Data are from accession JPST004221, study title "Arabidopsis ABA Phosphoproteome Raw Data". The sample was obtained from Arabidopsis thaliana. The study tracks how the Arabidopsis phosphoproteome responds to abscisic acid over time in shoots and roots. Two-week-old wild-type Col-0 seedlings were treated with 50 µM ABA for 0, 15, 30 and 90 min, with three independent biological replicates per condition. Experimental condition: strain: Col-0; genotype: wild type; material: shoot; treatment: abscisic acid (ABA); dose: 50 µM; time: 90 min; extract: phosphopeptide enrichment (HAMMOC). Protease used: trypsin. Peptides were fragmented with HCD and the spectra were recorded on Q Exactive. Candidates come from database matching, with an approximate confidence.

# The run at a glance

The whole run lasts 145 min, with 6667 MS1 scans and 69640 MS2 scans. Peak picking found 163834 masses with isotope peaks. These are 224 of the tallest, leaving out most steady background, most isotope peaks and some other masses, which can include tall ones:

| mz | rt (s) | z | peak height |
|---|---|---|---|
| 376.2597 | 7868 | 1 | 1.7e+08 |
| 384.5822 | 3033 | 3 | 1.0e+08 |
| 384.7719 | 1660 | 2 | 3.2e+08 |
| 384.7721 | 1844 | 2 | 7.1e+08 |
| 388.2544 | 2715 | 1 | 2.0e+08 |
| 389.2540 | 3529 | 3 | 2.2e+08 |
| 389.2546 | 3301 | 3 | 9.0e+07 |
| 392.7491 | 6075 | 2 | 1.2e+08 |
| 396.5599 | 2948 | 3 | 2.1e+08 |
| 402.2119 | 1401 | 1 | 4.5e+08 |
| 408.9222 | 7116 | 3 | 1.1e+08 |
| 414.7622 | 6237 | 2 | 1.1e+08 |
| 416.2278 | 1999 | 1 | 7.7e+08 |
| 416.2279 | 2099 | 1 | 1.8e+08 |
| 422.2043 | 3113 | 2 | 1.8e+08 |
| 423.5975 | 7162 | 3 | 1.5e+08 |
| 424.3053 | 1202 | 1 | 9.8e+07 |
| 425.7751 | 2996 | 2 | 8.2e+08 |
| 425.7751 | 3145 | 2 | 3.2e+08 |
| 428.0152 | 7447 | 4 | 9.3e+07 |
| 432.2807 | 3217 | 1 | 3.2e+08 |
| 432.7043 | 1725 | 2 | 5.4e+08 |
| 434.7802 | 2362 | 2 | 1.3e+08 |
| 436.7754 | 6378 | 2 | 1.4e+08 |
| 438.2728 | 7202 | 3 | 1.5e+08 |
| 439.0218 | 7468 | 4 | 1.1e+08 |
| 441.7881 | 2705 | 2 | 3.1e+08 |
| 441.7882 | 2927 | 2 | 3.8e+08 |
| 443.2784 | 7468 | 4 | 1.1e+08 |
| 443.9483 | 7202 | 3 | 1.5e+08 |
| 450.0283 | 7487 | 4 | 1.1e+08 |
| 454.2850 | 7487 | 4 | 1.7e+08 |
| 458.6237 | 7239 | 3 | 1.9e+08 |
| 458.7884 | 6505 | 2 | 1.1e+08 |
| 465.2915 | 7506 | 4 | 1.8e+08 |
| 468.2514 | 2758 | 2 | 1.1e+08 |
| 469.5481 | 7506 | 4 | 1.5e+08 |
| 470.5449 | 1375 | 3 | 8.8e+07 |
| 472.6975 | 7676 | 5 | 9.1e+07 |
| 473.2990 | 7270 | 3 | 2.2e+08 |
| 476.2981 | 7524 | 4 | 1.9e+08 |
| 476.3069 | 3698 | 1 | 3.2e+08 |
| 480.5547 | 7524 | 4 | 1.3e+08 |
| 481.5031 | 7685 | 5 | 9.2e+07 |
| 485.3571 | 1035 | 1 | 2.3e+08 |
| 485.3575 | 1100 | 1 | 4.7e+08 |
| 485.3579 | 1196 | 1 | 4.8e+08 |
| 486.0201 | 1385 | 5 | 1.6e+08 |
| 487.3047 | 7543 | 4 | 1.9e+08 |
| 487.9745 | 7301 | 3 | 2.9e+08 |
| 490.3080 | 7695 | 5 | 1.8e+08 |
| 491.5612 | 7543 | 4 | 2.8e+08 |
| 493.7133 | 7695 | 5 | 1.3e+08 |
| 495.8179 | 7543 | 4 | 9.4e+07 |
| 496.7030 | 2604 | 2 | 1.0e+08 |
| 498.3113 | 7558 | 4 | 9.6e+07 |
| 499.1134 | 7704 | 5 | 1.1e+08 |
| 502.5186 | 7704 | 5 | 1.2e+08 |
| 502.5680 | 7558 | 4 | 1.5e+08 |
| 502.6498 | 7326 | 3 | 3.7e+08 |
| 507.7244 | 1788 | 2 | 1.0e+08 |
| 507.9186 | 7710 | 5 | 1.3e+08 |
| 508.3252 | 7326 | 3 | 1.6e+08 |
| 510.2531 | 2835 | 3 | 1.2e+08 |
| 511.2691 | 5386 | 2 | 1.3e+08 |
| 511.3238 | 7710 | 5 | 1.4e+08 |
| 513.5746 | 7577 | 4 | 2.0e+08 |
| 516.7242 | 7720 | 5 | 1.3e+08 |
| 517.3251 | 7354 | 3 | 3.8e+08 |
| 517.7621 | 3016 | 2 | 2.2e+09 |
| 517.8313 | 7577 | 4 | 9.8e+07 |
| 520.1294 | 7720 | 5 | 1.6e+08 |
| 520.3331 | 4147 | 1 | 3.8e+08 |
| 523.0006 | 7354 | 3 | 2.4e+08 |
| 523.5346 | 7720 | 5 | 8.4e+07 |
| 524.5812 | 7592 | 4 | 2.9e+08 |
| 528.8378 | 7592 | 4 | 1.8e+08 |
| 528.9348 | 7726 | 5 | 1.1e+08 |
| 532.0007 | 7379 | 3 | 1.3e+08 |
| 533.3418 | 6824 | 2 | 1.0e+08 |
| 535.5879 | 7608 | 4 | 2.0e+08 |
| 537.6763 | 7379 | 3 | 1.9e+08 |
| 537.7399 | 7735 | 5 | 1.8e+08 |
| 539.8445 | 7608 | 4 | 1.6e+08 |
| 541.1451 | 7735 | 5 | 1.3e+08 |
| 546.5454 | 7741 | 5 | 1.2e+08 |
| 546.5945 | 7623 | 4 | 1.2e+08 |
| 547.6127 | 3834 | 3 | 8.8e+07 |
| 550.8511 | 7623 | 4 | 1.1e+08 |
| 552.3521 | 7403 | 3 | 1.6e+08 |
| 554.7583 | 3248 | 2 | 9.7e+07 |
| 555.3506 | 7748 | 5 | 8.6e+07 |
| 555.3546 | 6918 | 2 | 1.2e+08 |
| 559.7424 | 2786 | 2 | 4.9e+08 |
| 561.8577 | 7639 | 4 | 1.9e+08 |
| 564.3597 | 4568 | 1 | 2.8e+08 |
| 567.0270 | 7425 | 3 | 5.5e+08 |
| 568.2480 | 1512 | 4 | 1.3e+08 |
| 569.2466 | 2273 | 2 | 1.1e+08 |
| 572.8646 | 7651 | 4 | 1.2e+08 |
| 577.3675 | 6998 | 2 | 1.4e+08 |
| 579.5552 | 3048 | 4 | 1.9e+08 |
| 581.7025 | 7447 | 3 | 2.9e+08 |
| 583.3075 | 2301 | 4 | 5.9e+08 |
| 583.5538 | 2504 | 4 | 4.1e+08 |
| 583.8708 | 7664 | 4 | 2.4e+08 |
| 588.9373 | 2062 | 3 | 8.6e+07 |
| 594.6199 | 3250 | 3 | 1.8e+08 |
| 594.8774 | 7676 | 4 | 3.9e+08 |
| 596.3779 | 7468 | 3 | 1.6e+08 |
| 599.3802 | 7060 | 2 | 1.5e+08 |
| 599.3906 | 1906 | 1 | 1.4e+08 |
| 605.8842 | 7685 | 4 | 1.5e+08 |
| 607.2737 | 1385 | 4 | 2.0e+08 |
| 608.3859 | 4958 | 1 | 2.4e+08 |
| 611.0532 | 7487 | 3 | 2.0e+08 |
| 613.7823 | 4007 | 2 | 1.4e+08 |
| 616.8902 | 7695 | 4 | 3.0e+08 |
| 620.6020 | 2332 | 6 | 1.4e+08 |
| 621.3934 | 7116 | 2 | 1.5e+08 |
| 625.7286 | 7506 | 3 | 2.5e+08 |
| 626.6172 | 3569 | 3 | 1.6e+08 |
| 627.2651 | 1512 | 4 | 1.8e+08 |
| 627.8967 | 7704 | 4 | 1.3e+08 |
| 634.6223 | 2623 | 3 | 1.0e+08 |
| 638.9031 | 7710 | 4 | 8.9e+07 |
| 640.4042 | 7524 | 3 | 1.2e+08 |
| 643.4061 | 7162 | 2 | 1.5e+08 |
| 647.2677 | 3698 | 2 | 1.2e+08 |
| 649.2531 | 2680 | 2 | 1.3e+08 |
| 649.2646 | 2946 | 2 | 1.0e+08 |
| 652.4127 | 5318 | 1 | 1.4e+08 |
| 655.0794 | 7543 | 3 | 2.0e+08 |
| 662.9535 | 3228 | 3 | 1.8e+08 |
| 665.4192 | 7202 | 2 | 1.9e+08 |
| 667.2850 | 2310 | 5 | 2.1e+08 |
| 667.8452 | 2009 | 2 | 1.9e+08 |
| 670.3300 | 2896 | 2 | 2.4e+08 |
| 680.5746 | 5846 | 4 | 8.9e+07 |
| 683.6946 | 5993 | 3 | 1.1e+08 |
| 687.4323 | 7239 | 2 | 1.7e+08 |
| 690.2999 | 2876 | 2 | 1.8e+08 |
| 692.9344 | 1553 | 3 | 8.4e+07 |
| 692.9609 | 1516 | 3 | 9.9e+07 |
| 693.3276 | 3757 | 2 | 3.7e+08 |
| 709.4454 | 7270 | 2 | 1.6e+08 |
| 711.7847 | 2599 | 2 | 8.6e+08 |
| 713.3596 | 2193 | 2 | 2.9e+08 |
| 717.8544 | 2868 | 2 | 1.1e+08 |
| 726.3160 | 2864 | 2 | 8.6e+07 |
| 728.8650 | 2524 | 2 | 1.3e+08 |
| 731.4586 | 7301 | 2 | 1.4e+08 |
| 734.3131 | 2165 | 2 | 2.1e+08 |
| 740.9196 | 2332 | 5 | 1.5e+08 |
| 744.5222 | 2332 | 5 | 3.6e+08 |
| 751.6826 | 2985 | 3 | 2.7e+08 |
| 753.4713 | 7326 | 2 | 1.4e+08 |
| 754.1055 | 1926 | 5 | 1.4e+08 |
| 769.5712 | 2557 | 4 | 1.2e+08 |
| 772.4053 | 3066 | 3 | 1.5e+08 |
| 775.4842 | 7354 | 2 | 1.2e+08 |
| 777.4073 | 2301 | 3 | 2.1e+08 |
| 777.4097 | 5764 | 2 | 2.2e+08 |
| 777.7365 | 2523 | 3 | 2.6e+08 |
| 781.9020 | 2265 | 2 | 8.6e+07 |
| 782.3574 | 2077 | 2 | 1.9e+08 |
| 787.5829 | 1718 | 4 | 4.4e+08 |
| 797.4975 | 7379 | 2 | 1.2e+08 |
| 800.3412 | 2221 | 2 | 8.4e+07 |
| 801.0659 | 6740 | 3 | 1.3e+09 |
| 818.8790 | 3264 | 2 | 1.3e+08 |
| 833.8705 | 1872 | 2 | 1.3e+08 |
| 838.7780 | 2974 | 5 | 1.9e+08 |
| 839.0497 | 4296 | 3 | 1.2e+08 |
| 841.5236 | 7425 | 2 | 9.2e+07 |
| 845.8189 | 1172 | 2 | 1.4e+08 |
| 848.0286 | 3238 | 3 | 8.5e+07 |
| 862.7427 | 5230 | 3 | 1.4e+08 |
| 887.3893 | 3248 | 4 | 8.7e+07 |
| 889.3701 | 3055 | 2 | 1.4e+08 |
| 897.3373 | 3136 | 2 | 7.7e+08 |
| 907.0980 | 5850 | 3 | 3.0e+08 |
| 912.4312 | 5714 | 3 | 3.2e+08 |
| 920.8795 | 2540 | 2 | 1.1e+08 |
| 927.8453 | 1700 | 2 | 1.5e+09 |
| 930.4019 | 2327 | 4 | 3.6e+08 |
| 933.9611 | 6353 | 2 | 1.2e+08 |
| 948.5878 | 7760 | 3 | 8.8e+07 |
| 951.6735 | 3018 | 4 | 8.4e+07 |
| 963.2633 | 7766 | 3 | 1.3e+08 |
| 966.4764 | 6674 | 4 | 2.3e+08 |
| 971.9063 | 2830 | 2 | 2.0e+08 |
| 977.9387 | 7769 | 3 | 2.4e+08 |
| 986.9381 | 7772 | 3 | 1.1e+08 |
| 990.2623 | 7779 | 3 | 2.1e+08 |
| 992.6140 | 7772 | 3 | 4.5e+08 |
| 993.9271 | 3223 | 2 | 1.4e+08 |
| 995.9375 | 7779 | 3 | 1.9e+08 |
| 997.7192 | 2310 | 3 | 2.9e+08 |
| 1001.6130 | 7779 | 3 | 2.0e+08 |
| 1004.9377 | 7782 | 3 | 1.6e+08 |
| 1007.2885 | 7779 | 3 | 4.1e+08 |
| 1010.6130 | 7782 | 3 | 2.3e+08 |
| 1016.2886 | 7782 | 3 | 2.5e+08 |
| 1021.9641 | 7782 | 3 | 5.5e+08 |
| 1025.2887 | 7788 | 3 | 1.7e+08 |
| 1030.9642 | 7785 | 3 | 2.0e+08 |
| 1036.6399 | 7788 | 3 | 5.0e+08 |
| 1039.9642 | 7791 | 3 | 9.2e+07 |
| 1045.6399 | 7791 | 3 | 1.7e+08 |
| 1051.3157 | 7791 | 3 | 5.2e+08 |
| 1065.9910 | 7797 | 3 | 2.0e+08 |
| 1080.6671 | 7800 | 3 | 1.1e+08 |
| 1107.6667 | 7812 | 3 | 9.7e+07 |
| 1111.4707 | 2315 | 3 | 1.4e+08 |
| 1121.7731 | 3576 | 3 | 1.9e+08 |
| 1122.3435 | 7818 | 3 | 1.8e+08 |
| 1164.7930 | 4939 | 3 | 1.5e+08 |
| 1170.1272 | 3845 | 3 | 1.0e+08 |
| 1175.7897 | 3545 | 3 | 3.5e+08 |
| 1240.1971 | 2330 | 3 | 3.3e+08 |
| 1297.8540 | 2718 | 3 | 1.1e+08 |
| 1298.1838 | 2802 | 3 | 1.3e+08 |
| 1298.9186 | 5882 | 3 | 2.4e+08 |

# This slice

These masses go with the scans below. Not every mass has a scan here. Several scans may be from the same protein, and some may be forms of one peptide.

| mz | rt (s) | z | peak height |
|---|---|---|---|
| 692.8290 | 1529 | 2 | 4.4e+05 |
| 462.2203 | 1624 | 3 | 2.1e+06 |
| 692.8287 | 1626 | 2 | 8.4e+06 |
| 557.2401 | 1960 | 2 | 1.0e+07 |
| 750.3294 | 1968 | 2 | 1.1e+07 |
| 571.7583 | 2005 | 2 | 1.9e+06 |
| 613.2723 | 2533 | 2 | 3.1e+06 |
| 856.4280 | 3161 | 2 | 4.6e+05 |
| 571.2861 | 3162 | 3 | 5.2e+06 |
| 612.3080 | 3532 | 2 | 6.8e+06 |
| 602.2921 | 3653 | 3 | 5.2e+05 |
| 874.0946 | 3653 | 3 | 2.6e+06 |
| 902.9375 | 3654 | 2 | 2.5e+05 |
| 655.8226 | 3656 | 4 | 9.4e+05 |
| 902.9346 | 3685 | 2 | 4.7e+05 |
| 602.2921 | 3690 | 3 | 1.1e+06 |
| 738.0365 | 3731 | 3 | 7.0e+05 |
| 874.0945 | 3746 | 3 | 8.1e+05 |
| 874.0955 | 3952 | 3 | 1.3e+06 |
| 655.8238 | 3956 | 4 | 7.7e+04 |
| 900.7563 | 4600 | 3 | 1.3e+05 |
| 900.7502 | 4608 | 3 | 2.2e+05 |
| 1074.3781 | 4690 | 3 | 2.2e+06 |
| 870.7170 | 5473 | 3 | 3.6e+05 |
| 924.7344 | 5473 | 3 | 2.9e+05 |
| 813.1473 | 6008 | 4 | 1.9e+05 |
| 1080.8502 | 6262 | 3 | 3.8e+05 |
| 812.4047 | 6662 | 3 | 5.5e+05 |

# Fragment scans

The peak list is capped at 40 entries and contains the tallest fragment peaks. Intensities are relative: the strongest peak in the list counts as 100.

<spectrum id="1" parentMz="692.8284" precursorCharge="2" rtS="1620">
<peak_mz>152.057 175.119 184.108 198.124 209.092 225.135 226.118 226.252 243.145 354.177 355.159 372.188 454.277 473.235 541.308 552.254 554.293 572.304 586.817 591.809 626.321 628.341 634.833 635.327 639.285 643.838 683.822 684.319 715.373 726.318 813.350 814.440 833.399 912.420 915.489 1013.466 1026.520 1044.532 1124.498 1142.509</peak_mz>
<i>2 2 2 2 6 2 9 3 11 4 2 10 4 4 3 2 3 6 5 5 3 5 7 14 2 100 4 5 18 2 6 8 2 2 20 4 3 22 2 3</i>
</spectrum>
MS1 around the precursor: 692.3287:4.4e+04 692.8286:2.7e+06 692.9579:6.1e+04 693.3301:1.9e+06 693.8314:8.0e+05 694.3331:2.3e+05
Rank 1: NKETVSSSPLS[Phospho]R
Probability correct: 99%
Interpreted peaks: y_1 +R 175.119, y_4 +PLS[Phospho] 552.254, y_5 +S 639.285, y_6 +S 726.318, y_7 +S 813.350, y_8 +V 912.420, y_9 +T 1013.466, y_10 +E 1142.509, b_2 +NK 243.145, b_3 +E 372.188, b_4 +T 473.235, b_5 +V 572.304, b_8 +SSS 833.399, y_4-H3PO4 454.277, y_5-H3PO4 541.308, y_6-H3PO4 628.341, y_7-H3PO4 715.373, y_8-H3PO4 814.440, y_9-H3PO4 915.489, y_10-H3PO4 1044.532, y_10-H2O 1124.498, y_11-H3PO4^2 586.817, b_2-H2O 225.135, b_2-NH3 226.118, b_3-H2O 354.177, b_3-NH3 355.159, b_5-H2O 554.293, precursor-H3PO4^2 643.838, precursor-H2O^2 683.822, precursor-NH3^2 684.319

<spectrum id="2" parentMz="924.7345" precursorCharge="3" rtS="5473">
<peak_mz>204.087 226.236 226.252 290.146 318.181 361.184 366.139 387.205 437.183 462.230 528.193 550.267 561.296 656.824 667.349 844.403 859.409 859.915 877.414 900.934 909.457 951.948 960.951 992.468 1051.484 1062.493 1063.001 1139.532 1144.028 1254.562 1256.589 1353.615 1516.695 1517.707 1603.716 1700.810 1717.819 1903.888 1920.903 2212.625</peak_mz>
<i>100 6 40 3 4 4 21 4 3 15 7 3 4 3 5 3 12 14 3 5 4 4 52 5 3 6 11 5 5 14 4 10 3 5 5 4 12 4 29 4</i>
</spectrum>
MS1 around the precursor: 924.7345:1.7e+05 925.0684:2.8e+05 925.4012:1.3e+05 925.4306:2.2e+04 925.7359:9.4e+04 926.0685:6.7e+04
Rank 1: FGLSYVDFNN[Glycan:HexNAc2Hex4]VTADR
Probability correct: 90%
Interpreted peaks: y_2 +DR 290.146, y_3 +A 361.184, y_4 +T 462.230, y_5 +V 561.296, y_9 1051.484, b_3 +FGL 318.181, b_6 +SYV 667.349, b_11 1256.589, b_4-H2O 387.205, b_5-H2O 550.267, b_10-H2O 1139.532, HexNAc 204.087, HexHexNAc 366.139, Hex2HexNAc 528.193, Y0^2 859.409, Y1^2 960.951, Y2^2 1062.493, Y0 1717.819, Y1 1920.903, Y0^2 M+1 859.915, Y2^2 M+1 1063.001

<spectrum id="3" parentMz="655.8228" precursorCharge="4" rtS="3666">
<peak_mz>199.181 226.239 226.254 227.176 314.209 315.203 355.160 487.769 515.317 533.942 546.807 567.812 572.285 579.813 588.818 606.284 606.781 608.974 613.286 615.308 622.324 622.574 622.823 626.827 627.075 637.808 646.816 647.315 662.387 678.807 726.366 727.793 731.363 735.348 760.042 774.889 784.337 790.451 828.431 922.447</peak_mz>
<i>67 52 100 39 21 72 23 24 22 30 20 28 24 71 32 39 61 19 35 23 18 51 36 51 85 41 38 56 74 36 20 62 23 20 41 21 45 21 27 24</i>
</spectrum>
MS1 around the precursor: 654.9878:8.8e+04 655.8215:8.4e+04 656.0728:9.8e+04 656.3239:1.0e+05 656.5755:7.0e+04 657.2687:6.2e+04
Rank 1: ILSPAHKPES[Phospho]SSGTSSPSQFSLPAK
Probability correct: 25%
Alternative assignments: ILSPAHKPESS[Phospho]SGTSSPSQFSLPAK, 20%; ILSPAHKPESSS[Phospho]GTSSPSQFSLPAK, 15%; ILSPAHKPESSSGTSS[Phospho]PSQFSLPAK, 10%
Positional isomers that this scan does not fully resolve.
Interpreted peaks under the best match: y_3 +PAK 315.203, y_5 +SL 515.317, y_6 +F 662.387, y_7 +Q 790.451, y_9^2 +PS 487.769, b_2 +IL 227.176, b_3 +S 314.209, b_15-H3PO4^2 731.363, b_16-H3PO4^2 774.889, a_2 199.181

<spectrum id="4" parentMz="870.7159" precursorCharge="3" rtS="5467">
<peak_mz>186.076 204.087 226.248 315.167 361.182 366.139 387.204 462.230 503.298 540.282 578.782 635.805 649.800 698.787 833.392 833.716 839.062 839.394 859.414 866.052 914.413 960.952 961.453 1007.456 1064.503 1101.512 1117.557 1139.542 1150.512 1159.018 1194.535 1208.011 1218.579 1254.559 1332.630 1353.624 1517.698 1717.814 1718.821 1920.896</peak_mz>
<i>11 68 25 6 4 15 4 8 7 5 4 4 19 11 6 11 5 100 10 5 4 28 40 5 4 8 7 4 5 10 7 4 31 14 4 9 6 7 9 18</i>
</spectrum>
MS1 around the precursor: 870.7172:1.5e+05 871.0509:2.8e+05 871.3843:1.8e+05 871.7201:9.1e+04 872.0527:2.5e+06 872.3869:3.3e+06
Rank 1: not identified

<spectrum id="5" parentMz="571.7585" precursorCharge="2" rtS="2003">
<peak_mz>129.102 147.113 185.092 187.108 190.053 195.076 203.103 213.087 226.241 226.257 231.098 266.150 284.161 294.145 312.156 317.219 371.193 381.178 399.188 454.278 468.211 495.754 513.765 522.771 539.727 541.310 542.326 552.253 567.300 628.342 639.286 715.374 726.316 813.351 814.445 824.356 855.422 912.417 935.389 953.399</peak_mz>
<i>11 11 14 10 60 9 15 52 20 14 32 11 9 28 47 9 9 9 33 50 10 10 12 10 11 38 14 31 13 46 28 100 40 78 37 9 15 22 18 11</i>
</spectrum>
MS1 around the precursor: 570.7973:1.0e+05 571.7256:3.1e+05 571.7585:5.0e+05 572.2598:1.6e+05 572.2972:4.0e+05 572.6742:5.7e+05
Compared with scan 1, this peptide measures about 242.14 Da lighter. Shared peaks include that scan's y_4, y_5, y_6, y_7 and y_8. Shifted by that mass: scan 1's b_4 to 231.098 (b_2 here).
Rank 1: ETVSSSPLS[Phospho]R
Probability correct: 99%
Interpreted peaks: y_4 552.253, y_5 +S 639.286, y_6 +S 726.316, y_7 +S 813.351, y_8 +V 912.417, b_2 +ET 231.098, y_4-H3PO4 454.278, y_5-H3PO4 541.310, y_6-H3PO4 628.342, y_7-H3PO4 715.374, y_8-H3PO4 814.445, b_2-H2O 213.087, b_3-H2O 312.156, b_4-H2O 399.188, a_2 203.103, precursor-H3PO4^2 522.771, SP internal 185.092, VS internal 187.108

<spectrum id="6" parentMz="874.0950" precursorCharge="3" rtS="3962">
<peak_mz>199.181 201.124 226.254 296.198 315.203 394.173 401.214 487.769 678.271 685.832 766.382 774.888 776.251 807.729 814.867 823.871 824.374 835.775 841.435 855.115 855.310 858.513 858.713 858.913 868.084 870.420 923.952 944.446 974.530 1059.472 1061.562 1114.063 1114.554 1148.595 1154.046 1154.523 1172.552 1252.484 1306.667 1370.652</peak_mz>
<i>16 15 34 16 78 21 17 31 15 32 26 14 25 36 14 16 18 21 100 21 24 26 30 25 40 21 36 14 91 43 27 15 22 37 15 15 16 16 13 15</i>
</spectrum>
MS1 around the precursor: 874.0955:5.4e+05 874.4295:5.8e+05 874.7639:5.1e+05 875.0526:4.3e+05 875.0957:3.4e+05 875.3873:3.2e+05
Rank 1: ILS[Phospho]PAHKPESSSGTSSPSQFSLPAK
Probability correct: 85%
Interpreted peaks: y_3 +PAK 315.203, y_9 974.530, y_9^2 487.769, y_10 +S 1061.562, y_11 +S 1148.595, y_13 +GT 1306.667, y_22^2 1114.063, b_3 +ILS[Phospho] 394.173, b_16^2 823.871, y_2-NH3 201.124, b_3-H3PO4 296.198, b_16-H3PO4^2 774.888, b_16-H2O^2 814.867, a_2 199.181, precursor-H3PO4^3 841.435, precursor-H2O^3 868.084, b_16^2 M+1 824.374

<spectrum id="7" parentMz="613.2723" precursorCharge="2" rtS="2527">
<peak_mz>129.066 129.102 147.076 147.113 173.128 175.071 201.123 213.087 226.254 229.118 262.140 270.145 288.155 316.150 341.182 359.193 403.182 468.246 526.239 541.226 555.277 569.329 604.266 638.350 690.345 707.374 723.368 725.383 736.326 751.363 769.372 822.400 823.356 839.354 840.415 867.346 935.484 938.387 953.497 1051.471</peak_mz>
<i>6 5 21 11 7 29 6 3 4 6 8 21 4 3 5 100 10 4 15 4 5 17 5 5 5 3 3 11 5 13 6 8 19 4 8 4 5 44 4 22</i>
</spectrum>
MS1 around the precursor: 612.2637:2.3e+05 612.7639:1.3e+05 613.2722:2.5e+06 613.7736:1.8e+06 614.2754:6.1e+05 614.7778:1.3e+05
Rank 1: SSLDSS[Phospho]PIPDK
Probability correct: 99%
Interpreted peaks: y_1 +K 147.113, y_2 +D 262.140, y_3 +P 359.193, y_5 +PI 569.329, y_6 +S[Phospho] 736.326, y_7 +S 823.356, y_8 +D 938.387, y_9 +L 1051.471, y_9^2 526.239, b_2 +SS 175.071, b_3 +L 288.155, b_4 +D 403.182, b_8 867.346, y_1-H2O 129.102, y_3-H2O 341.182, y_6-H3PO4 638.350, y_7-H3PO4 725.383, y_8-H3PO4 840.415, y_9-H3PO4 953.497, b_3-H2O 270.145, b_8-H3PO4 769.372, a_2 147.076, a_8 839.354, precursor-H2O^2 604.266, SL-CO internal 173.128, SL internal 201.123, PD internal 213.087, LD internal 229.118, SLD internal 316.150

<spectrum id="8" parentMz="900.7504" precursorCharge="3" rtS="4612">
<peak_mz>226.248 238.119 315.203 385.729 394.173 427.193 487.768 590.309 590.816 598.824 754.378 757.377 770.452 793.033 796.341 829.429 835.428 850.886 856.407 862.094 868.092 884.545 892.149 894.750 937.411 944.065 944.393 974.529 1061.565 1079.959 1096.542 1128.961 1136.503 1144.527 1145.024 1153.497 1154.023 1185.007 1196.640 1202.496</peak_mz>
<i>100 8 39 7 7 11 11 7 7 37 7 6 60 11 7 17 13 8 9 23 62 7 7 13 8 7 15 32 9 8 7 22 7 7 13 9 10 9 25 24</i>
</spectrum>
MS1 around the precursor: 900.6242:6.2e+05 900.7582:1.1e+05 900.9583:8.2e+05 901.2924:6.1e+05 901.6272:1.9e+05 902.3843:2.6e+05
Rank 1: ILS[Phospho]PAHKPESSSGTS[Phospho]SPSQFSLPAK
Probability correct: 15%
Alternative assignments: ILS[Phospho]PAHKPESSSGTSS[Phospho]PSQFSLPAK, 10%; ILS[Phospho]PAHKPESSS[Phospho]GTSSPSQFSLPAK, 5%; ILS[Phospho]PAHKPESS[Phospho]SGTSSPSQFSLPAK, 5%
Positional isomers that this scan does not fully resolve.
Interpreted peaks under the best match: y_3 +PAK 315.203, y_9 974.529, y_9^2 487.768, y_10 +S 1061.565, y_18^2 937.411, y_22^2 1154.023, b_3 +ILS[Phospho] 394.173, y_22-H2O^2 1145.024, b_22-H3PO4^2 1144.527, b_22-NH3^2 1185.007, precursor-H3PO4^3 868.092, precursor-H2O^3 894.750

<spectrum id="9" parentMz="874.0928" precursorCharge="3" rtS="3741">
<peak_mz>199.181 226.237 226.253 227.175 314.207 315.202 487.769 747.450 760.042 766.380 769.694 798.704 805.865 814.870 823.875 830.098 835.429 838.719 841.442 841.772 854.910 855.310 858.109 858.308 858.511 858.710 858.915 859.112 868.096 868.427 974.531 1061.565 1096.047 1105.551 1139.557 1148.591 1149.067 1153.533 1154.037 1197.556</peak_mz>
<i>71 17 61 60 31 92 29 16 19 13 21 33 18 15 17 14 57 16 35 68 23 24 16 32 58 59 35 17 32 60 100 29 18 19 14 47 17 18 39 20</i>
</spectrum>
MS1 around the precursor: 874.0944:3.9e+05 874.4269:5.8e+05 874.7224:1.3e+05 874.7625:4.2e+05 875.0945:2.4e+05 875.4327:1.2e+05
Rank 1: ILSPAHKPESSS[Phospho]GTSSPSQFSLPAK
Probability correct: 30%
Alternative assignments: ILSPAHKPESS[Phospho]SGTSSPSQFSLPAK, 25%; ILSPAHKPES[Phospho]SSGTSSPSQFSLPAK, 25%; ILSPAHKPESSSGT[Phospho]SSPSQFSLPAK, 5%
Positional isomers that this scan does not fully resolve.
Interpreted peaks under the best match: y_3 +PAK 315.202, y_9 974.531, y_9^2 487.769, y_10 +S 1061.565, y_11 +S 1148.591, y_22^2 1154.037, y_22^3 769.694, y_23^2 +S 1197.556, y_23^3 798.704, b_2 +IL 227.175, b_3 +S 314.207, b_7 747.450, b_16^2 823.875, b_22^2 1153.533, b_16-H2O^2 814.870, a_2 199.181, precursor-H3PO4^3 841.442, precursor-H2O^3 868.096, precursor-H3PO4^3 M+1 841.772, precursor-H2O^3 M+1 868.427

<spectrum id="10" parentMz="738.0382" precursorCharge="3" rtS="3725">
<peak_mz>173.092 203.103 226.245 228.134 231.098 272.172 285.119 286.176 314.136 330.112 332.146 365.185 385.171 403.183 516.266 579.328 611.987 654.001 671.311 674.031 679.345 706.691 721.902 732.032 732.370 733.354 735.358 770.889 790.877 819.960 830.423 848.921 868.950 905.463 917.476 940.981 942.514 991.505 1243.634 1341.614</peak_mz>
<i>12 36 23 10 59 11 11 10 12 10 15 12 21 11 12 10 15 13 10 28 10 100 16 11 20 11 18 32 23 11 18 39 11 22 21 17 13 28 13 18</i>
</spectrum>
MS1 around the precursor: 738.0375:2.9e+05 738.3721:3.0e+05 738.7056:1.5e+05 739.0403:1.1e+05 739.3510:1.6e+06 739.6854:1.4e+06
Rank 1: TETALVQKPVVGT[Phospho]ESNIAM[Oxidation]K
Probability correct: 85%
Interpreted peaks: y_3 +AM[Oxidation]K 365.185, y_6 +SNI 679.345, y_12 1341.614, y_12^2 671.311, y_13^2 +K 735.358, y_15^2 +VQ 848.921, y_16^2 +L 905.463, y_17^2 +A 940.981, y_18^2 +T 991.505, b_2 +TE 231.098, b_3 +T 332.146, b_4 +A 403.183, b_5 +L 516.266, y_12-H3PO4 1243.634, y_14-NH3^2 790.877, y_18-H3PO4^2 942.514, b_3-H2O 314.136, b_4-H2O 385.171, a_2 203.103, precursor-H2O^3 732.032, TA internal 173.092, VQ internal 228.134, TAL internal 286.176, precursor-H2O^3 M+1 732.370

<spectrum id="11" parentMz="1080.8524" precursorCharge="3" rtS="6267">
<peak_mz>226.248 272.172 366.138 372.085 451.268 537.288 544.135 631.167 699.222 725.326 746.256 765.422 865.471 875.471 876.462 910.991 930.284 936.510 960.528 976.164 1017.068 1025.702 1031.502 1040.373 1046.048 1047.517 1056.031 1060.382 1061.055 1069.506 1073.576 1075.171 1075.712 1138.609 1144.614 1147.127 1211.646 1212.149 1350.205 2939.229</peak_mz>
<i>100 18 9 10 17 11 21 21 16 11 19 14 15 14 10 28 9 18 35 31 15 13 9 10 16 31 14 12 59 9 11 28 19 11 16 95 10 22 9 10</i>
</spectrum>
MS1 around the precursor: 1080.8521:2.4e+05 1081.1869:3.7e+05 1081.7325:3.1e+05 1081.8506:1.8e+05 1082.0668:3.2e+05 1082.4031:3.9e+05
Rank 1: C[Trioxidation]YGGDSSTEPYIVAHNQLLAHATVVDLYR
Probability correct: 85%
Interpreted peaks: y_3 +LYR 451.268, y_7 865.471, y_8 +A 936.510, y_9 +H 1073.576, y_9^2 537.288, y_10 +A 1144.614, y_15^2 875.471, y_16^2 +A 910.991, y_17^2 +V 960.528, y_18^2 +I 1017.068, y_20^2 +PY 1147.127, y_21^2 +E 1211.646, y_27^3 976.164, b_3 +C[Trioxidation]YG 372.085, b_5 +GD 544.135, b_6 +S 631.167, y_20-NH3^2 1138.609, b_9-H2O 930.284, precursor-NH3^3 1075.171, y_21^2 M+1 1212.149

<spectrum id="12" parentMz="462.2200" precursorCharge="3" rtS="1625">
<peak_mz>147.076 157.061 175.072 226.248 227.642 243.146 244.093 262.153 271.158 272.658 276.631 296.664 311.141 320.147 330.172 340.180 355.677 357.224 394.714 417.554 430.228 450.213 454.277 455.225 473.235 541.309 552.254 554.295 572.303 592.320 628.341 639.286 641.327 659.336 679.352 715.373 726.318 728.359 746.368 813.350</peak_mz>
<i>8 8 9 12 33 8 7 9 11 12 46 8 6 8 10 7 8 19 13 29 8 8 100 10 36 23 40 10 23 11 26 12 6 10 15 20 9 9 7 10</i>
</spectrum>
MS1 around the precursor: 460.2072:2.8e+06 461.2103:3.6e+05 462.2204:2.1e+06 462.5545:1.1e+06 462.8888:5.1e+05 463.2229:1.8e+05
The same neutral mass as scan 1, in a different charge state and at about the same time. Recurring here: that scan's b_2, b_4, b_5, y_4, y_5, y_6 and y_7.
Rank 1: NKETVSSSPLS[Phospho]R
Probability correct: 99%
Interpreted peaks: y_4 552.254, y_4^2 276.631, y_5 +S 639.286, y_5^2 320.147, y_6 +S 726.318, y_7 +S 813.350, b_2 +NK 243.146, b_4 +ET 473.235, b_5 +V 572.303, b_6 +S 659.336, b_6^2 330.172, b_7 +S 746.368, y_3-H3PO4 357.224, y_4-H3PO4 454.277, y_4-H3PO4^2 227.642, y_5-H3PO4 541.309, y_5-H3PO4^2 271.158, y_5-H2O^2 311.141, y_6-H3PO4 628.341, y_7-H3PO4 715.373, b_4-H2O 455.225, b_5-H2O 554.295, b_6-H2O 641.327, b_7-H2O 728.359, SS-CO internal 147.076, SS-H2O internal 157.061, SS internal 175.072

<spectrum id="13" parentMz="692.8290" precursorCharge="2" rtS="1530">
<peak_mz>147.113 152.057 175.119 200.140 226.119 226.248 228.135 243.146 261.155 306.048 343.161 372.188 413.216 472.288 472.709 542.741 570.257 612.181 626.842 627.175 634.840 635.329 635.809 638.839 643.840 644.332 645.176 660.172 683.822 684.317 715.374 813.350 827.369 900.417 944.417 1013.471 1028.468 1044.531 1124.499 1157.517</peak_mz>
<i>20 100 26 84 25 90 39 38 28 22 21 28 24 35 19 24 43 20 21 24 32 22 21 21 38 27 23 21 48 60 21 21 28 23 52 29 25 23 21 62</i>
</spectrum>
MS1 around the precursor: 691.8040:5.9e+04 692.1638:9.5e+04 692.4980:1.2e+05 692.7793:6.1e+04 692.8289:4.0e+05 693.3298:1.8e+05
The same precursor as scan 1, but 2 min earlier. A modification may sit on another residue here, which would move the fragments between the two sites. Recurring here: scan 1's b_2, b_3, y_1, y_7 and y_9.
Rank 1: NKETVSSS[Phospho]PLSR
Probability correct: 60%
Alternative assignments: NKETVS[Phospho]SSPLSR, 25%; NKETVSS[Phospho]SPLSR, 10%
Positional isomers that this scan does not fully resolve.
Interpreted peaks under the best match: y_1 +R 175.119, y_4 +PLS 472.288, y_7 +SSS[Phospho] 813.350, y_9 +TV 1013.471, y_11^2 +KE 635.809, b_2 +NK 243.146, b_3 +E 372.188, y_7-H3PO4 715.374, y_10-H3PO4 1044.531, y_10-H2O 1124.499, b_2-NH3 226.119, precursor-H3PO4^2 643.840, precursor-H2O^2 683.822, precursor-NH3^2 684.317

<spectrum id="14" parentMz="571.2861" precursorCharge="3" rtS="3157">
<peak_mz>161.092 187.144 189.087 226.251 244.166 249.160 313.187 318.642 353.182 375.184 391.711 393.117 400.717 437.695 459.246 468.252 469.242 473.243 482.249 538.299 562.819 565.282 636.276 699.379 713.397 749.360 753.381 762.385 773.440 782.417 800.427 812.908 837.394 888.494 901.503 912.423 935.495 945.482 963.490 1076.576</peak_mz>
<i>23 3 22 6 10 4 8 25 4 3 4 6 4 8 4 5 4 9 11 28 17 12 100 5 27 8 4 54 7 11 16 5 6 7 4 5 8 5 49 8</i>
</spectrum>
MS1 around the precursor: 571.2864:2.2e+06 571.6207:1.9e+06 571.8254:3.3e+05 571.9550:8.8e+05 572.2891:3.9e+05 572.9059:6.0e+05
Rank 1: STGSRPLTYIPQS[Phospho]PK
Probability correct: 99%
Interpreted peaks: y_2 +PK 244.166, y_5 +PQS[Phospho] 636.276, y_5^2 318.642, y_6 +I 749.360, y_6^2 375.184, y_7 +Y 912.423, y_13^2 762.385, y_14^2 +T 812.908, b_2 +ST 189.087, b_7 699.379, b_8 +T 800.427, b_8^2 400.717, b_9 +Y 963.490, b_9^2 482.249, b_10 +I 1076.576, y_3-H3PO4 313.187, y_5-H3PO4 538.299, y_13-H3PO4^2 713.397, y_13-H2O^2 753.381, b_8-H2O 782.417, b_8-H2O^2 391.711, b_9-H2O 945.482, b_9-H2O^2 473.243, a_2 161.092, a_9 935.495, precursor-H2O^3 565.282, PQS[Phospho] internal 393.117

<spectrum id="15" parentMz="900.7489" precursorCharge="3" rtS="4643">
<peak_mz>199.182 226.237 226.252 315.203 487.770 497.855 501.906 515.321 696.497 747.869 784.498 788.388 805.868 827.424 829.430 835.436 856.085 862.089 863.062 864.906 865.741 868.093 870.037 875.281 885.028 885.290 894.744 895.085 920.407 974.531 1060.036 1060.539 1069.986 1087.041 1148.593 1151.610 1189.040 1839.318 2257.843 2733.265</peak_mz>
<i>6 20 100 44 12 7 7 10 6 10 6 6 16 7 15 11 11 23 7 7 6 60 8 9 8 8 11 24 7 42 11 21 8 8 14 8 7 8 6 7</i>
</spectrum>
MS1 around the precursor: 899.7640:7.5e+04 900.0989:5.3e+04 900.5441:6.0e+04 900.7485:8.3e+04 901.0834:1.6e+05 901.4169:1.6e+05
Rank 1: ILS[Phospho]PAHKPESSS[Phospho]GTSSPSQFSLPAK
Probability correct: 25%
Alternative assignments: ILS[Phospho]PAHKPESS[Phospho]SGTSSPSQFSLPAK, 25%; ILS[Phospho]PAHKPES[Phospho]SSGTSSPSQFSLPAK, 20%; ILS[Phospho]PAHKPESSSGT[Phospho]SSPSQFSLPAK, 10%
Positional isomers that this scan does not fully resolve.
Interpreted peaks under the best match: y_3 +PAK 315.203, y_5 +SL 515.321, y_9 974.531, y_9^2 487.770, y_11 +SS 1148.593, y_20^2 1069.986, b_7 827.424, a_2 199.182, precursor-H3PO4^3 868.093, precursor-H2O^3 894.744, precursor-NH3^3 895.085

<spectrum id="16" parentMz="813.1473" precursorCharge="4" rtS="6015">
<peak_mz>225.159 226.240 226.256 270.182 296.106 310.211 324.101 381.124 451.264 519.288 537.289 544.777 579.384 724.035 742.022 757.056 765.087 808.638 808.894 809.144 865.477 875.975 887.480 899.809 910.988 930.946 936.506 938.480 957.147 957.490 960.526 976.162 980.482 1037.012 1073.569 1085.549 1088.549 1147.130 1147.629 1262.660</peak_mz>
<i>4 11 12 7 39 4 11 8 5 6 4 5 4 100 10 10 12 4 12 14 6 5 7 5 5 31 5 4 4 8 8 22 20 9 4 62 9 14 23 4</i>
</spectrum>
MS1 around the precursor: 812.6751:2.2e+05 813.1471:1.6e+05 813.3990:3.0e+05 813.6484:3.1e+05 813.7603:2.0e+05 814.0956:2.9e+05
Against scan 11, this peptide measures about 9.02 Da heavier. The peaks in common include scan 11's y_7, y_8, y_9, y_9^2, y_16^2, y_17^2, y_20^2 and y_27^3.
Rank 1: C[Carbamidomethyl]YGGDSSTEPYIVAHNQLLAHATVVDLYR
Probability correct: 90%
Interpreted peaks: y_3 +LYR 451.264, y_7 865.477, y_8 +A 936.506, y_9 +H 1073.569, y_9^2 537.289, y_16^2 910.988, y_17^2 +V 960.526, y_20^2 +PYI 1147.130, y_20^3 765.087, y_24^3 899.809, y_26^3 +GD 957.147, y_27^3 +G 976.162, b_2 +C[Carbamidomethyl]Y 324.101, b_3 +G 381.124, a_2 296.106, precursor-H2O^4 808.638, precursor-NH3^4 808.894, precursor-NH3^4 M+1 809.144, y_20^2 M+1 1147.629

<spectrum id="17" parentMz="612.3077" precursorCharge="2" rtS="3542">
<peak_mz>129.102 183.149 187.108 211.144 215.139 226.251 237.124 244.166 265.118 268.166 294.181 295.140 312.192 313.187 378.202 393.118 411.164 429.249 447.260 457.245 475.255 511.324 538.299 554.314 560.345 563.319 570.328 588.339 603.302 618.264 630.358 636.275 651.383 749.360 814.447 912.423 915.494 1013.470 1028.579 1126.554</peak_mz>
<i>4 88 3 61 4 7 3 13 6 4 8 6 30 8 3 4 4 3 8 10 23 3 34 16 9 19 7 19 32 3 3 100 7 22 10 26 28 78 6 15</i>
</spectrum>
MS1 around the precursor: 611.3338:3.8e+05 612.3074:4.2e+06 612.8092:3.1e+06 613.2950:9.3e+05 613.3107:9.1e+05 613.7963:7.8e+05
Against scan 14, this peptide measures about 488.24 Da lighter. Recurring here: that scan's y_2, y_5, y_6 and y_7. Shifted by that mass: scan 14's b_7 to 211.144 (b_2 here), b_8 to 312.192 (b_3 here), b_9 to 475.255 (b_4 here), b_10 to 588.339 (b_5 here).
Rank 1: PLTYIPQS[Phospho]PK
Probability correct: 99%
Interpreted peaks: y_2 +PK 244.166, y_3 +S[Phospho] 411.164, y_5 +PQ 636.275, y_6 +I 749.360, y_7 +Y 912.423, y_8 +T 1013.470, y_9 +L 1126.554, b_2 +PL 211.144, b_3 +T 312.192, b_4 +Y 475.255, b_5 +I 588.339, y_1-H2O 129.102, y_3-H3PO4 313.187, y_5-H3PO4 538.299, y_5-H2O 618.264, y_6-H3PO4 651.383, y_7-H3PO4 814.447, y_8-H3PO4 915.494, y_9-H3PO4 1028.579, b_3-H2O 294.181, b_4-H2O 457.245, b_5-H2O 570.328, a_2 183.149, a_4 447.260, a_5 560.345, precursor-H3PO4^2 563.319, precursor-H2O^2 603.302, LT internal 215.139, TY-CO internal 237.124, TY internal 265.118, LTY internal 378.202, PQS[Phospho] internal 393.118

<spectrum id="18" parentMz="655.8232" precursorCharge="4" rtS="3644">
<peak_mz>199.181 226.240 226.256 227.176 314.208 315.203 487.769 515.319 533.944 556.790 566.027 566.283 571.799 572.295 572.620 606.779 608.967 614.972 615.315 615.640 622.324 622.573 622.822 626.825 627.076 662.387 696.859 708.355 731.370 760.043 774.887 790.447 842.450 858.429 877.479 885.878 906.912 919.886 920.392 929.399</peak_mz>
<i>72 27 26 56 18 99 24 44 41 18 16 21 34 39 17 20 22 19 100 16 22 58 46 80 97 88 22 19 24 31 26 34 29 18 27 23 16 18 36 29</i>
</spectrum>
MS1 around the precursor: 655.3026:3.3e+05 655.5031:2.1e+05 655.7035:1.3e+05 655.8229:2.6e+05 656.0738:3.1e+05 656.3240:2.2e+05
Rank 1: ILSPAHKPESSSGTS[Phospho]SPSQFSLPAK
Probability correct: 25%
Alternative assignments: ILSPAHKPESSSGTSS[Phospho]PSQFSLPAK, 25%; ILSPAHKPES[Phospho]SSGTSSPSQFSLPAK, 10%; ILSPAHKPESS[Phospho]SGTSSPSQFSLPAK, 10%
Positional isomers that this scan does not fully resolve.
Interpreted peaks under the best match: y_3 +PAK 315.203, y_5 +SL 515.319, y_6 +F 662.387, y_7 +Q 790.447, y_8 +S 877.479, y_9^2 +P 487.769, b_2 +IL 227.176, b_3 +S 314.208, b_14^2 696.859, b_15-H3PO4^2 731.370, b_16-H3PO4^2 774.887, b_18-H2O^2 906.912, a_2 199.181

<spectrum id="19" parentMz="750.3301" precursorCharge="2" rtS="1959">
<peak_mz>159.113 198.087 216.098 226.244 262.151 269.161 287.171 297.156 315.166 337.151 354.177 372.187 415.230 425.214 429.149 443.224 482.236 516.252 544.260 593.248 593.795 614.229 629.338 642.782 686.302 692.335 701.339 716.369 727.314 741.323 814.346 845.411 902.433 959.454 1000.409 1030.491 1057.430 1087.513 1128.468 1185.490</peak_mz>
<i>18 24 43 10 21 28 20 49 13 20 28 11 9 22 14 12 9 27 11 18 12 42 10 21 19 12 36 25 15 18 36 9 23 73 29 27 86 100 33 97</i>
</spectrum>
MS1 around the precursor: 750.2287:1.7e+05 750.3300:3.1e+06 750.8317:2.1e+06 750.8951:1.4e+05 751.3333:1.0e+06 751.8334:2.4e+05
Rank 1: GASVGAGGESLGQS[Phospho]SR
Probability correct: 90%
Alternative assignments: GASVGAGGESLGQSS[Phospho]R, 5%
Positional isomers that this scan does not fully resolve.
Interpreted peaks under the best match: y_2 +SR 262.151, y_3 +S[Phospho] 429.149, y_5 +GQ 614.229, y_6 +L 727.314, y_7 +S 814.346, y_9 +GE 1000.409, y_10 +G 1057.430, y_11 +A 1128.468, y_12 +G 1185.490, y_12^2 593.248, y_13^2 +V 642.782, b_3 +GAS 216.098, b_4 +V 315.166, b_5 +G 372.187, b_6 +A 443.224, y_5-H3PO4 516.252, y_6-H3PO4 629.338, y_7-H3PO4 716.369, y_8-H3PO4 845.411, y_9-H3PO4 902.433, y_10-H3PO4 959.454, y_11-H3PO4 1030.491, y_12-H3PO4 1087.513, y_12-H3PO4^2 544.260, y_13-H3PO4^2 593.795, b_3-H2O 198.087, b_4-H2O 297.156, b_5-H2O 354.177, b_6-H2O 425.214, b_7-H2O 482.236, a_4 287.171, a_6 415.230, precursor-H3PO4^2 701.339, precursor-H2O^2 741.323

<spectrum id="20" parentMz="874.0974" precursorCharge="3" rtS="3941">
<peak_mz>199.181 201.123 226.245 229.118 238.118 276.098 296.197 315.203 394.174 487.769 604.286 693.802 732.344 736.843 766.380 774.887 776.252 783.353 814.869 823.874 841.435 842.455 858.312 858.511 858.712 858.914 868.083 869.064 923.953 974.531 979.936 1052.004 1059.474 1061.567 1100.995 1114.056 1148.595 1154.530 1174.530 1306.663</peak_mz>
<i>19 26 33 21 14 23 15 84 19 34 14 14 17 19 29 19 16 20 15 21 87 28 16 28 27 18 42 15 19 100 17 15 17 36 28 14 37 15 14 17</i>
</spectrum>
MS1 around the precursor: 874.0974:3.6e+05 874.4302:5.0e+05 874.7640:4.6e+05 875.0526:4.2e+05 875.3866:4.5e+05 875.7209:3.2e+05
Same precursor as scan 6 and at about the same time. Shared peaks include that scan's b_16^2, y_3, y_9, y_9^2, y_10, y_11, y_13 and y_22^2.
Rank 1: ILS[Phospho]PAHKPESSSGTSSPSQFSLPAK
Probability correct: 90%
Interpreted peaks: y_3 +PAK 315.203, y_9 974.531, y_9^2 487.769, y_10 +S 1061.567, y_11 +S 1148.595, y_13 +GT 1306.663, y_22^2 1114.056, b_3 +ILS[Phospho] 394.174, b_14^2 736.843, b_16^2 +SS 823.874, y_2-NH3 201.123, b_3-H3PO4 296.197, b_16-H3PO4^2 774.887, b_16-H2O^2 814.869, a_2 199.181, precursor-H3PO4^3 841.435, precursor-H2O^3 868.083

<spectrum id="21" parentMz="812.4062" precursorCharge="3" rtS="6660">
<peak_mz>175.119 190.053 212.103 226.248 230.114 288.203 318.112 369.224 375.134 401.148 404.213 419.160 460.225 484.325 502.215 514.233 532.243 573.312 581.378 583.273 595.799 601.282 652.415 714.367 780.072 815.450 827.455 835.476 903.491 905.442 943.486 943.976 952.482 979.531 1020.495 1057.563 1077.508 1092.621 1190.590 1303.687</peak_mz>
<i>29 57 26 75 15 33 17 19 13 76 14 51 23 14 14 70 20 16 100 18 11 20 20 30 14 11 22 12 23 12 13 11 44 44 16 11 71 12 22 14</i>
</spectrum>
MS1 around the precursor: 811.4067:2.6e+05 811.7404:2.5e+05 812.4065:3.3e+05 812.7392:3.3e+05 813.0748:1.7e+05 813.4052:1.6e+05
Rank 1: [Acetyl]-M[Oxidation]QTLPSSETVLLGSNS[Phospho]APPVLR
Probability correct: 95%
Interpreted peaks: y_1 +R 175.119, y_2 +L 288.203, y_4 +PV 484.325, y_5 +P 581.378, y_6 +A 652.415, y_9 +SNS[Phospho] 1020.495, y_10 +G 1077.508, y_11 +L 1190.590, y_11^2 595.799, y_12 +L 1303.687, y_18^2 952.482, b_1 +[Acetyl]-M[Oxidation] 190.053, b_2 +Q 318.112, b_3 +T 419.160, b_4 +L 532.243, y_8-H3PO4 835.476, y_10-H3PO4 979.531, y_11-H3PO4 1092.621, y_18-H3PO4^2 903.491, y_18-NH3^2 943.976, b_3-H2O 401.148, b_4-H2O 514.233, QT-H2O internal 212.103, QT internal 230.114, PSSET internal 502.215, PSSETV internal 601.282

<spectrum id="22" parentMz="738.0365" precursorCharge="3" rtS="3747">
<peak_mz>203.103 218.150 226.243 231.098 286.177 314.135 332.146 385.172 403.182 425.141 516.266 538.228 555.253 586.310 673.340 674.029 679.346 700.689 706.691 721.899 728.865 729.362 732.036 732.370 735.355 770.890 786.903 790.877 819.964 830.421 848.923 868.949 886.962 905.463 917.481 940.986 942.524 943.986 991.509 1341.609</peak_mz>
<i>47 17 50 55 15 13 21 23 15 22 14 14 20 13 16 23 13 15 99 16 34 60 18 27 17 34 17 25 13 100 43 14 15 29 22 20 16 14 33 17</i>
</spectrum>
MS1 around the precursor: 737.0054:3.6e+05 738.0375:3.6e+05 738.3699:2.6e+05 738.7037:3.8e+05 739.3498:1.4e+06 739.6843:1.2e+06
The same precursor as scan 10 and at about the same time. The peaks in common include that scan's b_5, y_6, y_12, y_13^2, y_15^2, y_16^2, y_17^2 and y_18^2.
Rank 1: TETALVQKPVVGT[Phospho]ESNIAM[Oxidation]K
Probability correct: 85%
Interpreted peaks: y_6 679.346, y_12 1341.609, y_13^2 +K 735.355, y_15^2 +VQ 848.923, y_16^2 +L 905.463, y_17^2 +A 940.986, y_18^2 +T 991.509, b_2 +TE 231.098, b_3 +T 332.146, b_4 +A 403.182, b_5 +L 516.266, y_14-NH3^2 790.877, y_18-H3PO4^2 942.524, b_3-H2O 314.135, b_4-H2O 385.172, a_2 203.103, precursor-H2O^3 732.036, precursor-NH3^3 732.370, TAL internal 286.177

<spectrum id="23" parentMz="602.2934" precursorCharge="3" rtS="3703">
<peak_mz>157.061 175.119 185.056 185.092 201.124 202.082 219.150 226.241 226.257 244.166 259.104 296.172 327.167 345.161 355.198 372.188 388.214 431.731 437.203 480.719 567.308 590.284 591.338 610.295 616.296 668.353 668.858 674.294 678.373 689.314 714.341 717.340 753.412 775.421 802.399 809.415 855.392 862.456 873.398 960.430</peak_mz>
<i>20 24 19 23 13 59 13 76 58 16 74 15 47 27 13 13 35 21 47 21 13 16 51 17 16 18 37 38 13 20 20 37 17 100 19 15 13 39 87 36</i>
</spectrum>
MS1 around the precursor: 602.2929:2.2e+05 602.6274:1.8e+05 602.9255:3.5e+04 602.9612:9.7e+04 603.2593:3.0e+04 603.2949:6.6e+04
Rank 1: SNGLTTASLSPSPS[Phospho]LHR
Probability correct: 99%
Interpreted peaks: y_1 +R 175.119, y_5 689.314, y_5^2 345.161, y_7 +PS 873.398, y_7^2 437.203, y_8 +S 960.430, y_8^2 480.719, y_11^2 +ASL 616.296, y_13^2 +TT 717.340, y_15^2 +GL 802.399, b_2 +SN 202.082, b_3 +G 259.104, b_4 +L 372.188, y_5-H3PO4 591.338, y_5-H3PO4^2 296.172, y_6-H3PO4 678.373, y_7-H3PO4 775.421, y_7-H2O 855.392, y_7-H3PO4^2 388.214, y_8-H3PO4 862.456, y_8-H3PO4^2 431.731, y_11-H3PO4^2 567.308, y_13-H3PO4^2 668.353, y_15-H3PO4^2 753.412, b_2-NH3 185.056, b_8-H2O 714.341, SP internal 185.092, SL internal 201.124

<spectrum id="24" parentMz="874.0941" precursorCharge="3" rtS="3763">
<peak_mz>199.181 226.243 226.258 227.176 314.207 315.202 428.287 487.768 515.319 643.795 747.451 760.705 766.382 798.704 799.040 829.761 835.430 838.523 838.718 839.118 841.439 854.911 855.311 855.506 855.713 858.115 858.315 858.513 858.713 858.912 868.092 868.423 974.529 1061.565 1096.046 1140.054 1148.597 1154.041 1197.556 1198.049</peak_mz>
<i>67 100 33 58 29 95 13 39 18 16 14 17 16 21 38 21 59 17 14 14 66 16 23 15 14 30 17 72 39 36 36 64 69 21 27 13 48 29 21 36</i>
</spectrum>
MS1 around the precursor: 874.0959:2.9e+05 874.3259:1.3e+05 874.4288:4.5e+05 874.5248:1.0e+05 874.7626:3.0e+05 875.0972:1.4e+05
Rank 1: ILSPAHKPESSS[Phospho]GTSSPSQFSLPAK
Probability correct: 30%
Alternative assignments: ILSPAHKPESS[Phospho]SGTSSPSQFSLPAK, 25%; ILSPAHKPES[Phospho]SSGTSSPSQFSLPAK, 25%; ILSPAHKPESSSGT[Phospho]SSPSQFSLPAK, 5%
Positional isomers that this scan does not fully resolve.
Interpreted peaks under the best match: y_3 +PAK 315.202, y_4 +L 428.287, y_5 +S 515.319, y_9 974.529, y_9^2 487.768, y_10 +S 1061.565, y_11 +S 1148.597, y_22^2 1154.041, y_23^2 +S 1197.556, y_23^3 798.704, b_2 +IL 227.176, b_3 +S 314.207, b_7 747.451, a_2 199.181, precursor-H3PO4^3 841.439, precursor-H2O^3 868.092, precursor-NH3^3 868.423, y_23^3 M+1 799.040, y_23^2 M+1 1198.049

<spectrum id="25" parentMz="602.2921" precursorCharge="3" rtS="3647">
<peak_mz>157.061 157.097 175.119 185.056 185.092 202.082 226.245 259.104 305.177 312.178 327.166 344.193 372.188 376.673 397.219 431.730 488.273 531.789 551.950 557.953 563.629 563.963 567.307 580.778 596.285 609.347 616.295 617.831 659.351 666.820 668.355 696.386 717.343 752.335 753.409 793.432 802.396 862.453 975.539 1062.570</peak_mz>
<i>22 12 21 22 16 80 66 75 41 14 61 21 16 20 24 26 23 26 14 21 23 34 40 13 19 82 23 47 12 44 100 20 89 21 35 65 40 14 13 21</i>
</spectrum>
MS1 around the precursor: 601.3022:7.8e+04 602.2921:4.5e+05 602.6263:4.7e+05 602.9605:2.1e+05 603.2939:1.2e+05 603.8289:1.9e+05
Same precursor as scan 23. A modification may sit on another residue here, which would move the fragments between the two sites. Recurring here: that scan's b_2, b_3, b_4, y_1, y_11^2, y_13^2 and y_15^2.
Rank 1: SNGLTTASLS[Phospho]PSPSLHR
Probability correct: 99%
Interpreted peaks: y_1 +R 175.119, y_2 +H 312.178, y_5 +PSL 609.347, y_5^2 305.177, y_6 +S 696.386, y_7 +P 793.432, y_7^2 397.219, y_10^2 +SLS[Phospho] 580.778, y_11^2 +A 616.295, y_12^2 +T 666.820, y_13^2 +T 717.343, y_15^2 +GL 802.396, b_2 +SN 202.082, b_3 +G 259.104, b_4 +L 372.188, y_8-H3PO4 862.453, y_8-H3PO4^2 431.730, y_9-H3PO4 975.539, y_9-H3PO4^2 488.273, y_10-H3PO4 1062.570, y_10-H3PO4^2 531.789, y_11-H3PO4^2 567.307, y_12-H3PO4^2 617.831, y_13-H3PO4^2 668.355, y_15-H3PO4^2 753.409, b_2-NH3 185.056, a_4 344.193, precursor-H2O^3 596.285, PS-CO internal 157.097, PS internal 185.092

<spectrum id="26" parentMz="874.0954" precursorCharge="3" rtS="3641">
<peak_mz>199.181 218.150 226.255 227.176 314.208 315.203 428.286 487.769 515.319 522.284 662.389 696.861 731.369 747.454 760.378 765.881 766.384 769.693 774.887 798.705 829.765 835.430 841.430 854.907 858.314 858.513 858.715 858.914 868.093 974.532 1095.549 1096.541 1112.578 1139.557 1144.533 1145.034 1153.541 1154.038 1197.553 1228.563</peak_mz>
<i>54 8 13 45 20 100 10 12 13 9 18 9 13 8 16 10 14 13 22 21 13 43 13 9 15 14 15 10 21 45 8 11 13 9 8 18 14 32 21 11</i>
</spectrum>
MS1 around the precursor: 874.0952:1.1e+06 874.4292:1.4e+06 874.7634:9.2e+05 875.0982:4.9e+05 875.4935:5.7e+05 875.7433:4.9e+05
Same precursor as scan 6, but 5 min earlier. A modification may sit on another residue here, which would move the fragments between the two sites. The peaks in common include that scan's y_3, y_9 and y_9^2.
Rank 1: ILSPAHKPESSSGTSS[Phospho]PSQFSLPAK
Probability correct: 65%
Alternative assignments: ILSPAHKPESSSGTS[Phospho]SPSQFSLPAK, 20%
Positional isomers that this scan does not fully resolve.
Interpreted peaks under the best match: y_2 +AK 218.150, y_3 +P 315.203, y_4 +L 428.286, y_5 +S 515.319, y_6 +F 662.389, y_9 +PSQ 974.532, y_9^2 487.769, y_11 +SS[Phospho] 1228.563, y_22^2 1154.038, y_22^3 769.693, y_23^2 +S 1197.553, y_23^3 798.705, b_2 +IL 227.176, b_3 +S 314.208, b_7 747.454, b_14^2 696.861, b_22^2 1153.541, b_10-NH3^2 522.284, b_15-H2O^2 731.369, b_16-H3PO4^2 774.887, b_22-H2O^2 1144.533, b_22-NH3^2 1145.034, a_2 199.181, precursor-H3PO4^3 841.430, precursor-H2O^3 868.093

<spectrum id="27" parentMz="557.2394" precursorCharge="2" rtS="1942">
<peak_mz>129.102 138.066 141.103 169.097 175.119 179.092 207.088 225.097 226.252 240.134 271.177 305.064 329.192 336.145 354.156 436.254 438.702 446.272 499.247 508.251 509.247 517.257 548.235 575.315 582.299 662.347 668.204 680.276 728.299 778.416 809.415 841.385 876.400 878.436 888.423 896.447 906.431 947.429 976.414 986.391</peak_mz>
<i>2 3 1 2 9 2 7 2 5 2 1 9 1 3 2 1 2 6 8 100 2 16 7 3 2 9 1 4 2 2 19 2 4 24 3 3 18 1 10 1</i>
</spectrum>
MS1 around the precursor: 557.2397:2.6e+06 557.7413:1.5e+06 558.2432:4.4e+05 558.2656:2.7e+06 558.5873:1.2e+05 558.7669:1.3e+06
Rank 1: HS[Phospho]FSESALR
Probability correct: 99%
Interpreted peaks: y_1 +R 175.119, y_4 +SAL 446.272, y_5 +E 575.315, y_6 +S 662.347, y_7 +F 809.415, y_8 +S[Phospho] 976.414, b_2 +HS[Phospho] 305.064, b_5 +FSE 668.204, y_2-NH3 271.177, y_8-H3PO4 878.436, b_2-H3PO4 207.088, b_3-H3PO4 354.156, b_7-H3PO4 728.299, b_8-H3PO4 841.385, precursor-H3PO4^2 508.251, precursor-H2O^2 548.235

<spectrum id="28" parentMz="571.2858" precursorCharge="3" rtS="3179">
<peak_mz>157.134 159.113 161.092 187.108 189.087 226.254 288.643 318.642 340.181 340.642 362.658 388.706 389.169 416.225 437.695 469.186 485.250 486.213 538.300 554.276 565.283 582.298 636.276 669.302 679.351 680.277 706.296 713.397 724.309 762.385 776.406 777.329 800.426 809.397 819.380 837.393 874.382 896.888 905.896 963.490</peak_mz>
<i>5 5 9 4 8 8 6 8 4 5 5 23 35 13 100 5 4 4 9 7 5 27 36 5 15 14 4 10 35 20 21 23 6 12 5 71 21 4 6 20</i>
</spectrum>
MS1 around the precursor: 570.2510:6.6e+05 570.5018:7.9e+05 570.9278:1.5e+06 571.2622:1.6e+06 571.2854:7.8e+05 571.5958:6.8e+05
Same precursor as scan 14 and at about the same time. The peaks in common include that scan's b_2, b_8, b_9, y_5, y_5^2 and y_13^2.
Rank 1: STGSRPLTYIPQS[Phospho]PK
Probability correct: 90%
Interpreted peaks: y_5 636.276, y_5^2 318.642, y_13^2 762.385, b_2 +ST 189.087, b_8 800.426, b_9 +Y 963.490, y_5-H3PO4 538.300, y_13-H3PO4^2 713.397, a_2 161.092, precursor-H2O^3 565.283

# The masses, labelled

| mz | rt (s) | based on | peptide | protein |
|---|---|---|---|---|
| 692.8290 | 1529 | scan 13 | NKETVSSS[Phospho]PLSR (site uncertain) | JAC1 |
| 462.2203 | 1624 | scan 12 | NKETVSSSPLS[Phospho]R | JAC1 |
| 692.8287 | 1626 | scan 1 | NKETVSSSPLS[Phospho]R | JAC1 |
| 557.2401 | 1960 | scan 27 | HS[Phospho]FSESALR | JAC1 |
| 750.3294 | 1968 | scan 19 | GASVGAGGESLGQS[Phospho]SR (site uncertain) | JAC1 |
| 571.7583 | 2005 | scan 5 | ETVSSSPLS[Phospho]R | JAC1 |
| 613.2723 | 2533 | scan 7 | SSLDSS[Phospho]PIPDK | JAC1 |
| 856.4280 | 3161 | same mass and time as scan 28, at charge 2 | STGSRPLTYIPQS[Phospho]PK | Uncharacterized protein (A0A178VVV6) |
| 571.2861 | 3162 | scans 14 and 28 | STGSRPLTYIPQS[Phospho]PK | Uncharacterized protein (A0A178VVV6) |
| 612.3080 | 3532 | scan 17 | PLTYIPQS[Phospho]PK | Uncharacterized protein (A0A178VVV6) |
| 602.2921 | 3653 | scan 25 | SNGLTTASLS[Phospho]PSPSLHR | Uncharacterized protein (A0A178VVV6) |
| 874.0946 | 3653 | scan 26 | ILSPAHKPESSSGTSS[Phospho]PSQFSLPAK (site uncertain) | JAC1 |
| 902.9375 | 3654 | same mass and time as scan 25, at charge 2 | SNGLTTASLS[Phospho]PSPSLHR | Uncharacterized protein (A0A178VVV6) |
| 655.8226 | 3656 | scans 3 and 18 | ILSPAHKPESSSGTS[Phospho]SPSQFSLPAK (only a guess) | JAC1, if the peptide is right |
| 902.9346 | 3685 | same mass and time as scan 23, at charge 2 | SNGLTTASLSPSPS[Phospho]LHR | Uncharacterized protein (A0A178VVV6) |
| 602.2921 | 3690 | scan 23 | SNGLTTASLSPSPS[Phospho]LHR | Uncharacterized protein (A0A178VVV6) |
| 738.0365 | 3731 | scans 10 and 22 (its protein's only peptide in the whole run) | TETALVQKPVVGT[Phospho]ESNIAM[Oxidation]K | At1g71810 (rests on one peptide) |
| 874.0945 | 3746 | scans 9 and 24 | ILSPAHKPESSS[Phospho]GTSSPSQFSLPAK (site uncertain) | JAC1 |
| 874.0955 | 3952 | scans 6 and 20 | ILS[Phospho]PAHKPESSSGTSSPSQFSLPAK | JAC1 |
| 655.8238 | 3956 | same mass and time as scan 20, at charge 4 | ILS[Phospho]PAHKPESSSGTSSPSQFSLPAK | JAC1 |
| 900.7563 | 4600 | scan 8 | ILS[Phospho]PAHKPESSSGTS[Phospho]SPSQFSLPAK (only a guess) | JAC1, if the peptide is right |
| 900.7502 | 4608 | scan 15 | ILS[Phospho]PAHKPESSS[Phospho]GTSSPSQFSLPAK (only a guess) | JAC1, if the peptide is right |
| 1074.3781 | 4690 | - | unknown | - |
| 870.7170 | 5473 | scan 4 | unknown | - |
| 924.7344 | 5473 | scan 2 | FGLSYVDFNN[Glycan:HexNAc2Hex4]VTADR | TGG2 |
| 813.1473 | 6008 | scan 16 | C[Carbamidomethyl]YGGDSSTEPYIVAHNQLLAHATVVDLYR | TGG2 |
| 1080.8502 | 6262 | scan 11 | C[Trioxidation]YGGDSSTEPYIVAHNQLLAHATVVDLYR | TGG2 |
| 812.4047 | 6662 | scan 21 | [Acetyl]-M[Oxidation]QTLPSSETVLLGSNS[Phospho]APPVLR | JAC1 |

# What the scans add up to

- Scans 1, 5, 6, 7, 9, 12, 13, 19, 20, 21, 24, 26 and 27: 7 peptides of J domain-containing protein required for chloroplast accumulation response 1 (JAC1, Q9C9Q4). These scans cover residues 1-22, 55-63, 117-141, 159-170, 383-393 and 424-439 of its 651 residues. Scans 3, 8, 15 and 18 may belong here too.
- Scans 2, 11 and 16: 2 peptides of Myrosinase 2 (TGG2, Q9C5C2). These scans cover residues 244-272 and 495-509 of its 547 residues.
- Scans 14, 17, 23, 25 and 28: 3 peptides of Uncharacterized protein (AXX17_At2g15340, A0A178VVV6). These scans cover residues 34-48 and 52-68 of its 952 residues.